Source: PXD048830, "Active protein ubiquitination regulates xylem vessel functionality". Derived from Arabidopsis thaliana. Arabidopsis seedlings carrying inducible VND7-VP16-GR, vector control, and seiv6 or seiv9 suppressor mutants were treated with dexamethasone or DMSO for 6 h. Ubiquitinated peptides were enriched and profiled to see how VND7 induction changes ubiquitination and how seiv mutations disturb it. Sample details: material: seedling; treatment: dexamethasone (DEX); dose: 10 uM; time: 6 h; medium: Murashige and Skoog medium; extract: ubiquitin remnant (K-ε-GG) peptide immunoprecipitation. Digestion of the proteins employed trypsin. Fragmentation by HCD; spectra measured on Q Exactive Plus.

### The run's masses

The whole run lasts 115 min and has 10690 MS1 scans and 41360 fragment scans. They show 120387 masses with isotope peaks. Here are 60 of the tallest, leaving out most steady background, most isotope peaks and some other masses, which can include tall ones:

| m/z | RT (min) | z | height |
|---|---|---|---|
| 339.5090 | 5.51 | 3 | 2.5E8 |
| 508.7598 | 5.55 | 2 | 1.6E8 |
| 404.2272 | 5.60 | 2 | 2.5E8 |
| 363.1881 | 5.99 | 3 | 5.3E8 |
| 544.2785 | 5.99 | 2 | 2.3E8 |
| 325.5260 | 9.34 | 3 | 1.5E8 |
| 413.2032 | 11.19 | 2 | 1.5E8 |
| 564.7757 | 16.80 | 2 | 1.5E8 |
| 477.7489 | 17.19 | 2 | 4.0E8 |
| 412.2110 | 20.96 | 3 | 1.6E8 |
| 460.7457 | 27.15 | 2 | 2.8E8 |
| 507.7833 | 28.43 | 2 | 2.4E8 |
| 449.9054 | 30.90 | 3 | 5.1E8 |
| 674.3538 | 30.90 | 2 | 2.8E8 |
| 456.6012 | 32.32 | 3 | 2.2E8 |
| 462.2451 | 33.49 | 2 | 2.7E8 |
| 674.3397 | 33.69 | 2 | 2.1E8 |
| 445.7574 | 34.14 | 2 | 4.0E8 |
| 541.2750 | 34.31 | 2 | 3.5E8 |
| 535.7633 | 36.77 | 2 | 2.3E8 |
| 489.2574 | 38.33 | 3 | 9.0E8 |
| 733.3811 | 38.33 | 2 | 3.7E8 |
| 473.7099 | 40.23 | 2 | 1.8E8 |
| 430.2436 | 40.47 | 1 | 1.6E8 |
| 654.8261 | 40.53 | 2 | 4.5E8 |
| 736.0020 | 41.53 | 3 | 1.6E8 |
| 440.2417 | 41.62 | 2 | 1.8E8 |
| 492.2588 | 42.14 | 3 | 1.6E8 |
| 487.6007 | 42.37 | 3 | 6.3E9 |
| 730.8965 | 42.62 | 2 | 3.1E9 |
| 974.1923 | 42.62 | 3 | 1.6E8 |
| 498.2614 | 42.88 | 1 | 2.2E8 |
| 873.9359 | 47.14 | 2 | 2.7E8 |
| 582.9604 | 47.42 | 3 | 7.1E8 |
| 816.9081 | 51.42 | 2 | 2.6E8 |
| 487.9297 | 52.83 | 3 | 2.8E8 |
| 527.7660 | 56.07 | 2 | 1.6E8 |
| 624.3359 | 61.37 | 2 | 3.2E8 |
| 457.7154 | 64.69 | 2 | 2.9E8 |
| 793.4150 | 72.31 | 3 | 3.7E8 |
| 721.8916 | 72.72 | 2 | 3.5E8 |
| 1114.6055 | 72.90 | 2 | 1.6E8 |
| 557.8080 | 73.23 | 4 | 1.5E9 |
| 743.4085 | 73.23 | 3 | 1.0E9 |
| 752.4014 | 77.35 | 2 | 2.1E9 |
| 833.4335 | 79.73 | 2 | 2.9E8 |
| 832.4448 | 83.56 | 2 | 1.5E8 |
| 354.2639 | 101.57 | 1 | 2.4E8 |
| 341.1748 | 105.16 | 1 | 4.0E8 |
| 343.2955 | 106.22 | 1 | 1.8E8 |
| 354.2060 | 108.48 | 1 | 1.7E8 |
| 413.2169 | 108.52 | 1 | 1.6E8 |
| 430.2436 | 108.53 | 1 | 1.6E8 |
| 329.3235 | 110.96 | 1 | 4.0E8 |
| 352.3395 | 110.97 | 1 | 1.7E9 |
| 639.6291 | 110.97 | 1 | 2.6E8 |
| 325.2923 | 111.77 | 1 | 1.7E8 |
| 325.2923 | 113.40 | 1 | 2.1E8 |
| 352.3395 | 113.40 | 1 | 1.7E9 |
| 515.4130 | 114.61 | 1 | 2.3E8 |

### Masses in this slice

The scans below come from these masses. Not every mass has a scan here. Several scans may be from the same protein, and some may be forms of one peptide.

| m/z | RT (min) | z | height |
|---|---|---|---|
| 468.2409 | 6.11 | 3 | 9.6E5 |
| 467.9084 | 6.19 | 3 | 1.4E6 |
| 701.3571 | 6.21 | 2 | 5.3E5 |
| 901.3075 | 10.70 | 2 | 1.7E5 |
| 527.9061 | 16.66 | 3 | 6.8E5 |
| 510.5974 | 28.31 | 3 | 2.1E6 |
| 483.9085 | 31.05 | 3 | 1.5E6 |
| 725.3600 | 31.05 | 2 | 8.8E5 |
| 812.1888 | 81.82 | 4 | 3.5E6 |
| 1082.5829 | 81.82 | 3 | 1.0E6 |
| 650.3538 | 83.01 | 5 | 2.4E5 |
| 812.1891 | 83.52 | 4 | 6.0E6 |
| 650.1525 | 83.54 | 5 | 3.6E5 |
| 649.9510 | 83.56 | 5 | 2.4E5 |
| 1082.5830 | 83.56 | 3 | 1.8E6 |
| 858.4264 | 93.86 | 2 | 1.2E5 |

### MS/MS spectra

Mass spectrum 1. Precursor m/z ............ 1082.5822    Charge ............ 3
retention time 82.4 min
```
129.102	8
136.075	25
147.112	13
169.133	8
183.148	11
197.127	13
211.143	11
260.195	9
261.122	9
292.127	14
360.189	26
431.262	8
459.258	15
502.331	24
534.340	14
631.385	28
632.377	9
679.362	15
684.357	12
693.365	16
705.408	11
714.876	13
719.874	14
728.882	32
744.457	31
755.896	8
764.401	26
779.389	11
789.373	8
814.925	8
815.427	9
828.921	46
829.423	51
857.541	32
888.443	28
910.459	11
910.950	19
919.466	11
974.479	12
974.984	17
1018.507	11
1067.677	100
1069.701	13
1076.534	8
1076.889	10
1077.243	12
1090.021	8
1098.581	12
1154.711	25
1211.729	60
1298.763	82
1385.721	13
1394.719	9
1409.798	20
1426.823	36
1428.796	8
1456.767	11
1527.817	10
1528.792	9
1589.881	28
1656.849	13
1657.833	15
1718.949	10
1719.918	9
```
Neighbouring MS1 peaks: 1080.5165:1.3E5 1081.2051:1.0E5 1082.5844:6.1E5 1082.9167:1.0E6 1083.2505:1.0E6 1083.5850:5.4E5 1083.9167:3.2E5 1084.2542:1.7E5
Putative peptide: VPYVGDKEPLSSLAAEYQSGSPILLEK[GG]IK (confident)
Source protein: OVARIAN TUMOR DOMAIN-containing deubiquitinating enzyme 1 (OTU1, Q8LG98)
Ions assigned: [(129.102, "y1-H2O+"), (136.075, "Y immonium"), (147.112, "y1+"), (169.133, "a2+"), (183.148, "int PL-CO"), (197.127, "b2+"), (211.143, "int PL"), (260.195, "y2+"), (261.122, "int PY"), (292.127, "int YQ"), (360.189, "b3+"), (431.262, "a4+"), (459.258, "b4+"), (502.331, "y3+"), (534.340, "y8++"), (684.357, "b13-H2O++"), (693.365, "b13++"), (705.408, "y12-NH3++"), (719.874, "b14-H2O++"), (728.882, "b14++"), (744.457, "y5+"), (755.896, "b15-NH3++"), (764.401, "b15++"), (828.921, "b16++"), (829.423, "b16++ isotope"), (857.541, "y6+"), (888.443, "b8+"), (910.459, "b17++"), (974.479, "b18++"), (974.984, "b18++ isotope"), (1067.677, "y8+"), (1076.889, "precursor-NH3+++"), (1090.021, "b21++"), (1098.581, "b10+"), (1154.711, "y9+"), (1211.729, "y10+"), (1298.763, "y11+"), (1385.721, "b13+"), (1409.798, "y12-NH3+"), (1426.823, "y12+"), (1456.767, "b14+"), (1527.817, "b15+"), (1589.881, "y13+"), (1656.849, "b16+")]

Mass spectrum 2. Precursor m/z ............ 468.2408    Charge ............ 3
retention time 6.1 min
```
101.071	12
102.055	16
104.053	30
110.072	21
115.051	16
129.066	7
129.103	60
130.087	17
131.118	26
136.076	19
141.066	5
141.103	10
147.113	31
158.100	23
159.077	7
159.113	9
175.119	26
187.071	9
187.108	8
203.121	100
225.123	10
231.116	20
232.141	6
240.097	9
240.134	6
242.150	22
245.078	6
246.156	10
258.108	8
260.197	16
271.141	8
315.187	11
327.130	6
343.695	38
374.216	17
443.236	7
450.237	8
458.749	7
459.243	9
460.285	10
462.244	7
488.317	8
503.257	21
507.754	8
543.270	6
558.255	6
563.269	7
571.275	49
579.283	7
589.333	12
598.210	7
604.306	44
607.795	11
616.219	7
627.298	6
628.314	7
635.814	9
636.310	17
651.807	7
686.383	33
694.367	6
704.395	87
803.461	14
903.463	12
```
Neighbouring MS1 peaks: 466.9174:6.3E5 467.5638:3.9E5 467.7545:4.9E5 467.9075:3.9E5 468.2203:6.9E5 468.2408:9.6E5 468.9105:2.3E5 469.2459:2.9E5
Putative peptide: LQEQGK[GG]TEQAR with an M+1 precursor (confident)
Source protein: 28 kDa heat/acid-stable phosphoprotein-like protein (MUSE7, Q9FNM0)
Ions assigned: [(101.071, "Q immonium"), (102.055, "E immonium"), (175.119, "y1+"), (225.123, "b2-NH3+"), (242.150, "b2+"), (246.156, "y2+"), (374.216, "y3+"), (443.236, "y7-H2O++"), (450.237, "b7++"), (503.257, "y4+"), (507.754, "y8-NH3++"), (604.306, "y5+"), (635.814, "y10-H2O++"), (636.310, "y10-H2O++ isotope"), (903.463, "y7+")]

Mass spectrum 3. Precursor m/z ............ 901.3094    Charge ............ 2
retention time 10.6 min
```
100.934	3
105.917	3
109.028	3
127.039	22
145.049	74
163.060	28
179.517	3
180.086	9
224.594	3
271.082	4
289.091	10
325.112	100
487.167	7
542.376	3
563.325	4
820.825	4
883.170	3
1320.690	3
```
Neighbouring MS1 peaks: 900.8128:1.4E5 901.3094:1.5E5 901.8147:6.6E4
Putative peptide: unknown

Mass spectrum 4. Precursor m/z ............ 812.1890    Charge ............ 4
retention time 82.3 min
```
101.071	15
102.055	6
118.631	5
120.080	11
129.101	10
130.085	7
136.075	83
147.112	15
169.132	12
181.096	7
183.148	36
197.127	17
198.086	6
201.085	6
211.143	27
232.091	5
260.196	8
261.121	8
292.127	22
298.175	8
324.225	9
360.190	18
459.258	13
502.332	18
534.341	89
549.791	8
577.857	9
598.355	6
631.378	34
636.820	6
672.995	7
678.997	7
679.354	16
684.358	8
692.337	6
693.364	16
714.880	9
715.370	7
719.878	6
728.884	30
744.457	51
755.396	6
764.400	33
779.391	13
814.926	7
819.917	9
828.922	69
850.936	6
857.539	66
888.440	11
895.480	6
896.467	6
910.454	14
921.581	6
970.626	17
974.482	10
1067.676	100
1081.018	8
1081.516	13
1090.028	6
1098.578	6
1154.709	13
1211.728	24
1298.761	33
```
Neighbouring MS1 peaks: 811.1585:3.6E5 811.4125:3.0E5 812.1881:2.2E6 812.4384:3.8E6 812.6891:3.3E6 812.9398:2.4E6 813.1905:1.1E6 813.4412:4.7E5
The same neutral mass as scan 1, in a different charge state and at about the same time. Recurring here: that scan's y3+, y5+, y6+, y8+, y8++, y9+, y10+ and y11+.
Putative peptide: VPYVGDKEPLSSLAAEYQSGSPILLEK[GG]IK (confident)
Source protein: OVARIAN TUMOR DOMAIN-containing deubiquitinating enzyme 1 (OTU1, Q8LG98)
Ions assigned: [(101.071, "Q immonium"), (102.055, "E immonium"), (129.101, "y1-H2O+"), (130.085, "y1-NH3+"), (136.075, "Y immonium"), (147.112, "y1+"), (169.132, "a2+"), (183.148, "int PL-CO"), (197.127, "b2+"), (201.085, "int AE"), (211.143, "int PL"), (232.091, "int SGS"), (260.196, "y2+"), (261.121, "int PY"), (292.127, "int YQ"), (298.175, "int PLS"), (324.225, "int PIL"), (360.190, "b3+"), (459.258, "b4+"), (502.332, "y3+"), (534.341, "y8++"), (549.791, "b10++"), (577.857, "y9++"), (598.355, "int LLEK[GG]"), (631.378, "y4+"), (636.820, "b12++"), (684.358, "b13-H2O++"), (693.364, "b13++"), (719.878, "b14-H2O++"), (728.884, "b14++"), (744.457, "y5+"), (755.396, "b15-H2O++"), (764.400, "b15++"), (819.917, "b16-H2O++"), (828.922, "b16++"), (857.539, "y6+"), (888.440, "b8+"), (895.480, "y15++"), (910.454, "b17++"), (970.626, "y7+"), (974.482, "b18++"), (1067.676, "y8+"), (1081.018, "b21-H2O++"), (1081.516, "b21-NH3++"), (1090.028, "b21++"), (1098.578, "b10+"), (1154.709, "y9+"), (1211.728, "y10+"), (1298.761, "y11+")]

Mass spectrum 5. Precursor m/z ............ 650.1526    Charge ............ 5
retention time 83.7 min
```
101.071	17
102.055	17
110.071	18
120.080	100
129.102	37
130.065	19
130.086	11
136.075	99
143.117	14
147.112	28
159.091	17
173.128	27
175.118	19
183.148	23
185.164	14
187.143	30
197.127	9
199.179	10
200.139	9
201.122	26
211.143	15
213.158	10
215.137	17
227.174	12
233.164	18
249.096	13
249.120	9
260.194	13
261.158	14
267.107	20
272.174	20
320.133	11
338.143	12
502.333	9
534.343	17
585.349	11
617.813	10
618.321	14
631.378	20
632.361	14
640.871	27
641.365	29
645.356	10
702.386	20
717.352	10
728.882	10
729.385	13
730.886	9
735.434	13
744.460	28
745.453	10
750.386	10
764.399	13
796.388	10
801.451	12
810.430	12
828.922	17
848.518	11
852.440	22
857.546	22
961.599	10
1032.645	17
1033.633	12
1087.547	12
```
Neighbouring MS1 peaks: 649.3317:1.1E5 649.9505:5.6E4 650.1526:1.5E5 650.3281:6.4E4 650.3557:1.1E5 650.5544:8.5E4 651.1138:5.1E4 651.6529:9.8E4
Putative peptide: VPYVGDKEPLSSLAAEYQSGSPILLEK[GG]IK with an M+1 precursor (probable)
Source protein: OVARIAN TUMOR DOMAIN-containing deubiquitinating enzyme 1 (OTU1, Q8LG98)
Ions assigned: [(101.071, "Q immonium"), (102.055, "E immonium"), (129.102, "y1-H2O+"), (130.086, "y1-NH3+"), (136.075, "Y immonium"), (147.112, "y1+"), (197.127, "b2+"), (260.194, "y2+"), (502.333, "y3+"), (534.343, "y8++"), (631.378, "y4+"), (640.871, "y11-H2O++"), (641.365, "y11-NH3++"), (728.882, "b14++"), (729.385, "b14++ isotope"), (744.460, "y5+"), (764.399, "b15++"), (828.922, "b16++"), (857.546, "y6+")]

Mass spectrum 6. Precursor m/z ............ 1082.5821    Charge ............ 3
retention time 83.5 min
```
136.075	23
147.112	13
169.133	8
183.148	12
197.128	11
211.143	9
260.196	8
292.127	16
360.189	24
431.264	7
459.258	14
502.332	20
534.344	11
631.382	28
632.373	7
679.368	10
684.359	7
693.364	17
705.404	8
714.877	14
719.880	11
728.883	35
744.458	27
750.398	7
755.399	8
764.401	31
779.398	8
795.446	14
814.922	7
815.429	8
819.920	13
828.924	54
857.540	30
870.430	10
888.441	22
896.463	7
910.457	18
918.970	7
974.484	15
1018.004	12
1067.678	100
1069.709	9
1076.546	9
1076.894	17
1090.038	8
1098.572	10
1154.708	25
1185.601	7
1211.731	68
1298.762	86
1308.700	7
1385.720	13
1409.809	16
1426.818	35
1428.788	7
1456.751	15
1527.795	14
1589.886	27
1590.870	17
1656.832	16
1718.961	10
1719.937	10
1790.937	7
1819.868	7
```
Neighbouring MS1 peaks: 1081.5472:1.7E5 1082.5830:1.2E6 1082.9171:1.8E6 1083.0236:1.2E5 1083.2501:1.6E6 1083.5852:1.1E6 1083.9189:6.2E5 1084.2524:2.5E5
Same precursor as scan 1. Recurring here: scan 1's y6+, y8+, y8++, y9+, y10+, y11+, y12+ and y13+.
Putative peptide: VPYVGDKEPLSSLAAEYQSGSPILLEK[GG]IK (confident)
Source protein: OVARIAN TUMOR DOMAIN-containing deubiquitinating enzyme 1 (OTU1, Q8LG98)
Ions assigned: [(136.075, "Y immonium"), (147.112, "y1+"), (169.133, "a2+"), (183.148, "int PL-CO"), (197.128, "b2+"), (211.143, "int PL"), (260.196, "y2+"), (292.127, "int YQ"), (360.189, "b3+"), (431.264, "a4+"), (459.258, "b4+"), (502.332, "y3+"), (534.344, "y8++"), (631.382, "y4+"), (684.359, "b13-H2O++"), (693.364, "b13++"), (705.404, "y12-NH3++"), (719.880, "b14-H2O++"), (728.883, "b14++"), (744.458, "y5+"), (755.399, "b15-H2O++"), (764.401, "b15++"), (795.446, "y13++"), (819.920, "b16-H2O++"), (828.924, "b16++"), (857.540, "y6+"), (870.430, "b8-H2O+"), (888.441, "b8+"), (910.457, "b17++"), (974.484, "b18++"), (1018.004, "b19++"), (1067.678, "y8+"), (1076.894, "precursor-NH3+++"), (1090.038, "b21++"), (1098.572, "b10+"), (1154.708, "y9+"), (1185.601, "b11+"), (1211.731, "y10+"), (1298.762, "y11+"), (1385.720, "b13+"), (1409.809, "y12-NH3+"), (1426.818, "y12+"), (1456.751, "b14+"), (1527.795, "b15+"), (1589.886, "y13+"), (1656.832, "b16+")]

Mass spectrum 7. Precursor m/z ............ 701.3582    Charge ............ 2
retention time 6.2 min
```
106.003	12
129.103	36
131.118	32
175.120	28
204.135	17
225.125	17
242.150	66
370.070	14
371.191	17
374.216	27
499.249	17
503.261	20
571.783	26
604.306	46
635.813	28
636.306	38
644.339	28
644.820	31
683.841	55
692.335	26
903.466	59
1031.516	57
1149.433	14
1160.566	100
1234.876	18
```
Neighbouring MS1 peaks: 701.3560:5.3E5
Putative peptide: LQEQGK[GG]TEQAR (confident)
Source protein: 28 kDa heat/acid-stable phosphoprotein-like protein (MUSE7, Q9FNM0)
Ions assigned: [(175.120, "y1+"), (225.125, "b2-NH3+"), (242.150, "b2+"), (371.191, "b3+"), (374.216, "y3+"), (499.249, "b4+"), (503.261, "y4+"), (571.783, "y9-H2O++"), (604.306, "y5+"), (635.813, "y10-H2O++"), (636.306, "y10-NH3++"), (644.820, "y10++"), (903.466, "y7+"), (1031.516, "y8+"), (1160.566, "y9+")]

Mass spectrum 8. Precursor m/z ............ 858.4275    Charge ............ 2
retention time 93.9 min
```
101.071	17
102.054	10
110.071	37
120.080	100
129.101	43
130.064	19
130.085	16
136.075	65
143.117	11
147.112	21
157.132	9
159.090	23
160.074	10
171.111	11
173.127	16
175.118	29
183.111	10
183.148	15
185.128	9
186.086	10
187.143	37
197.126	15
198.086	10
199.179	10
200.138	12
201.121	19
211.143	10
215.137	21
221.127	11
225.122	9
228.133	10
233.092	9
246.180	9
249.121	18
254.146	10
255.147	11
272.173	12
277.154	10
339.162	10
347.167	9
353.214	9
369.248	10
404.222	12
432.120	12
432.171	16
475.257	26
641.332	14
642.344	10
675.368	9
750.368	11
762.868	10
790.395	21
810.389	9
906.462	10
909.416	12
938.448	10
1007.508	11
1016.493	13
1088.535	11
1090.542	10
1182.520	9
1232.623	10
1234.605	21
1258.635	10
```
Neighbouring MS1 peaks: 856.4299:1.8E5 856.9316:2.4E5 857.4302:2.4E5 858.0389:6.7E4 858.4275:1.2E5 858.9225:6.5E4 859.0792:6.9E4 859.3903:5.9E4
Putative peptide: unknown

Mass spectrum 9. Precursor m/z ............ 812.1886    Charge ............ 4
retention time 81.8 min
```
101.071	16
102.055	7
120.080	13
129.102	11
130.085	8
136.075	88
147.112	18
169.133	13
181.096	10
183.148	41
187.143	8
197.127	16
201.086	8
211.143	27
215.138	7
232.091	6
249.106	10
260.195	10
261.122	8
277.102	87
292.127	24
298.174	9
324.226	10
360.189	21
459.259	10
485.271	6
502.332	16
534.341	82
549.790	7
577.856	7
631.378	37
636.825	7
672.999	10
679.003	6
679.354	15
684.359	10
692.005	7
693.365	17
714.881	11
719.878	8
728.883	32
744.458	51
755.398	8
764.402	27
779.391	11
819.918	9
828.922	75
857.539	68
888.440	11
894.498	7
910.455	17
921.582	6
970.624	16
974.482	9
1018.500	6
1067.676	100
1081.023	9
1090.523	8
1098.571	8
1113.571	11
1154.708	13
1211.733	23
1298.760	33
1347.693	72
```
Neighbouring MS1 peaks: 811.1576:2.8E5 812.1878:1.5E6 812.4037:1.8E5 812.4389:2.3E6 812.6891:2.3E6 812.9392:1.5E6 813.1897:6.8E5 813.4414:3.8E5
Same neutral mass as scan 1, in a different charge state. The peaks in common include that scan's y3+, y5+, y6+, y8+, y8++, y9+, y10+ and y11+.
Putative peptide: VPYVGDKEPLSSLAAEYQSGSPILLEK[GG]IK (confident)
Source protein: OVARIAN TUMOR DOMAIN-containing deubiquitinating enzyme 1 (OTU1, Q8LG98)
Ions assigned: [(101.071, "Q immonium"), (102.055, "E immonium"), (129.102, "y1-H2O+"), (130.085, "y1-NH3+"), (136.075, "Y immonium"), (147.112, "y1+"), (169.133, "a2+"), (183.148, "int PL-CO"), (197.127, "b2+"), (201.086, "int AE"), (211.143, "int PL"), (232.091, "int SGS"), (260.195, "y2+"), (261.122, "int PY"), (292.127, "int YQ"), (298.174, "int PLS"), (324.226, "int PIL"), (360.189, "b3+"), (459.259, "b4+"), (485.271, "int LEK[GG]"), (502.332, "y3+"), (534.341, "y8++"), (549.790, "b10++"), (577.856, "y9++"), (631.378, "y4+"), (636.825, "b12++"), (684.359, "b13-H2O++"), (693.365, "b13++"), (719.878, "b14-H2O++"), (728.883, "b14++"), (744.458, "y5+"), (755.398, "b15-H2O++"), (764.402, "b15++"), (819.918, "b16-H2O++"), (828.922, "b16++"), (857.539, "y6+"), (888.440, "b8+"), (910.455, "b17++"), (970.624, "y7+"), (974.482, "b18++"), (1067.676, "y8+"), (1081.023, "b21-H2O++"), (1098.571, "b10+"), (1154.708, "y9+"), (1211.733, "y10+"), (1298.760, "y11+")]

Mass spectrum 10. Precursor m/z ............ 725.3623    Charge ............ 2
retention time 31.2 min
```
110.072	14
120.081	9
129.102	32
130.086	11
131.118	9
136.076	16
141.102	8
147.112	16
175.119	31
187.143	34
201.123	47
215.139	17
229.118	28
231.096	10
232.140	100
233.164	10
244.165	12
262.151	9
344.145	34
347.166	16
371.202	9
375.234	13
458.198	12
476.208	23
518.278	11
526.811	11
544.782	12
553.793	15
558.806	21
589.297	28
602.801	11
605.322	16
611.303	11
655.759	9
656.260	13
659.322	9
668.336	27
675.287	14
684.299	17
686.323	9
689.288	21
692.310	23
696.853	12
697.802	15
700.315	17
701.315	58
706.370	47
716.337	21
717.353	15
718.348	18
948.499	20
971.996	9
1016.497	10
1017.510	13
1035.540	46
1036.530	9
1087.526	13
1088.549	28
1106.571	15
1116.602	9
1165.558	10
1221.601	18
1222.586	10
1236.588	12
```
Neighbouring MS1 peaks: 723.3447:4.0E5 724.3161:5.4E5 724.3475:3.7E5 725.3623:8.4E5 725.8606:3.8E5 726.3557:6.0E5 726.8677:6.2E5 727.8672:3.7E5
Putative peptide: DLDASK[GG]TTELSR (confident)
Source protein: 28 kDa heat/acid-stable phosphoprotein-like protein (MUSE7, Q9FNM0)
Ions assigned: [(175.119, "y1+"), (201.123, "a2+"), (229.118, "b2+"), (262.151, "y2+"), (344.145, "b3+"), (375.234, "y3+"), (518.278, "y8++"), (544.782, "y9-H2O++"), (553.793, "y9++"), (602.801, "y10-NH3++"), (605.322, "y5+"), (611.303, "y10++"), (706.370, "y6+"), (948.499, "y7+"), (1035.540, "y8+"), (1106.571, "y9+"), (1221.601, "y10+")]

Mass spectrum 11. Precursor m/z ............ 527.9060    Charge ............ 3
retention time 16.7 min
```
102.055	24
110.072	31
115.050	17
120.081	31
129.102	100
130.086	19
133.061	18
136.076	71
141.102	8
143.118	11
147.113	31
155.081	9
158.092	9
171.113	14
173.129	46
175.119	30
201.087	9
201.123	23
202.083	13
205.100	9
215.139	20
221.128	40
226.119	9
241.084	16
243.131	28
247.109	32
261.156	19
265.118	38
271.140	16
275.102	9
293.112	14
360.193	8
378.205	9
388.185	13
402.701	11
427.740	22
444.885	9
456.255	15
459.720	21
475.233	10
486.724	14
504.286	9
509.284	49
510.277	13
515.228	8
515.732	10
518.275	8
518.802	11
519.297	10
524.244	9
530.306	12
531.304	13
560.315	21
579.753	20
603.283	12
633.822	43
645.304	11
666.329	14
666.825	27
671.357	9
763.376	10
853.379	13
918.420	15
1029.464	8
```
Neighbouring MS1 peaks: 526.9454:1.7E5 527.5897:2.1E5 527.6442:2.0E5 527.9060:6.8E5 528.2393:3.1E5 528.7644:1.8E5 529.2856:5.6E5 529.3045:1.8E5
Putative peptide: EYLEEGGDEGK[GG]KN (probable); EYLEEGGDEGKK[GG]N (unlikely)
Same sequence; the site is what is uncertain.
Source protein: Uncharacterized protein (C24_LOCUS20747, A0A5S9Y128)
Ions assigned, taking the likeliest candidate: [(102.055, "a1+"), (115.050, "y1-H2O+"), (133.061, "y1+"), (136.076, "Y immonium"), (261.156, "y2+"), (265.118, "a2+"), (275.102, "b2-H2O+"), (293.112, "b2+"), (378.205, "a3+"), (388.185, "b3-H2O+"), (402.701, "y6++"), (459.720, "y8++"), (515.228, "y9-H2O++"), (515.732, "y9-NH3++"), (524.244, "y9++"), (560.315, "y4+"), (579.753, "y10-H2O++"), (645.304, "y11++"), (671.357, "y5-H2O+"), (918.420, "y8+"), (1029.464, "y9-H2O+")]

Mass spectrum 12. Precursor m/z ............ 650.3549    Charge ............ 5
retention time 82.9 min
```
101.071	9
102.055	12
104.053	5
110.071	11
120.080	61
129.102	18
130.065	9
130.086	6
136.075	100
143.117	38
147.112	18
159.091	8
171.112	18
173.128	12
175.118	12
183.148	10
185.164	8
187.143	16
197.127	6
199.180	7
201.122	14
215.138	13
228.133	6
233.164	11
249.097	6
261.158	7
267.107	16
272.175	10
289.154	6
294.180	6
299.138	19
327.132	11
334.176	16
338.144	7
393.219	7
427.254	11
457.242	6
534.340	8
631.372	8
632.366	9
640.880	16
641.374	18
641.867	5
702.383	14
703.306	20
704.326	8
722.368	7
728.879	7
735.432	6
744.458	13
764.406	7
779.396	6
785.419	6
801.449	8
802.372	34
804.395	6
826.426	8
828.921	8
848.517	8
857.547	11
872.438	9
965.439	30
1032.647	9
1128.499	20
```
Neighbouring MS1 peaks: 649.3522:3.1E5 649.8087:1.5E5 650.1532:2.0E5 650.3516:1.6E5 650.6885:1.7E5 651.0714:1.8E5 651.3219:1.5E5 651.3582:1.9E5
Putative peptide: VPYVGDKEPLSSLAAEYQSGSPILLEK[GG]IK with an M+2 precursor (probable)
Source protein: OVARIAN TUMOR DOMAIN-containing deubiquitinating enzyme 1 (OTU1, Q8LG98)
Ions assigned: [(101.071, "Q immonium"), (102.055, "E immonium"), (129.102, "y1-H2O+"), (130.086, "y1-NH3+"), (136.075, "Y immonium"), (147.112, "y1+"), (197.127, "b2+"), (534.340, "y8++"), (631.372, "y4+"), (640.880, "y11-H2O++"), (641.374, "y11-NH3++"), (728.879, "b14++"), (744.458, "y5+"), (764.406, "b15++"), (828.921, "b16++"), (857.547, "y6+")]

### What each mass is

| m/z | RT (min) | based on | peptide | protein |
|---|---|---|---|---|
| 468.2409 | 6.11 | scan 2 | LQEQGK[GG]TEQAR with an M+1 precursor | MUSE7 |
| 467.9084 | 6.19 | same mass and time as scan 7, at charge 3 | LQEQGK[GG]TEQAR | MUSE7 |
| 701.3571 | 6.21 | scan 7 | LQEQGK[GG]TEQAR | MUSE7 |
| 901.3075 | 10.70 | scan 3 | not assigned | - |
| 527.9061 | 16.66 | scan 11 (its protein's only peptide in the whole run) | EYLEEGGDEGK[GG]KN (site uncertain) | Uncharacterized protein (A0A5S9Y128) (rests on one peptide) |
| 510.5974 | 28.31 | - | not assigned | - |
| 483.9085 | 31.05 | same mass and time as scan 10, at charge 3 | DLDASK[GG]TTELSR | MUSE7 |
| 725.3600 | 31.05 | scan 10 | DLDASK[GG]TTELSR | MUSE7 |
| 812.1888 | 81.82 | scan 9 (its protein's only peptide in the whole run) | VPYVGDKEPLSSLAAEYQSGSPILLEK[GG]IK | OTU1 (rests on one peptide) |
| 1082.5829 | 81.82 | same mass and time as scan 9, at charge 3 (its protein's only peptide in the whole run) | VPYVGDKEPLSSLAAEYQSGSPILLEK[GG]IK | OTU1 (rests on one peptide) |
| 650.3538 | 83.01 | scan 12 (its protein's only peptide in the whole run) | VPYVGDKEPLSSLAAEYQSGSPILLEK[GG]IK with an M+2 precursor | OTU1 (rests on one peptide) |
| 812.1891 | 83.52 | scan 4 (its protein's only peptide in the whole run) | VPYVGDKEPLSSLAAEYQSGSPILLEK[GG]IK | OTU1 (rests on one peptide) |
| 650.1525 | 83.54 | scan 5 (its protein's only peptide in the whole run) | VPYVGDKEPLSSLAAEYQSGSPILLEK[GG]IK with an M+1 precursor | OTU1 (rests on one peptide) |
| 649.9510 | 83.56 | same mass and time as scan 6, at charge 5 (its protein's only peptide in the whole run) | VPYVGDKEPLSSLAAEYQSGSPILLEK[GG]IK | OTU1 (rests on one peptide) |
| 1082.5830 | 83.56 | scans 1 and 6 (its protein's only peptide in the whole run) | VPYVGDKEPLSSLAAEYQSGSPILLEK[GG]IK | OTU1 (rests on one peptide) |
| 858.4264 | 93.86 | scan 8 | not assigned | - |

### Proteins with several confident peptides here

- Scans 2, 7 and 10: 2 peptides of 28 kDa heat/acid-stable phosphoprotein-like protein (MUSE7, Q9FNM0). These scans cover residues 89-100 and 118-128 of its 164 residues.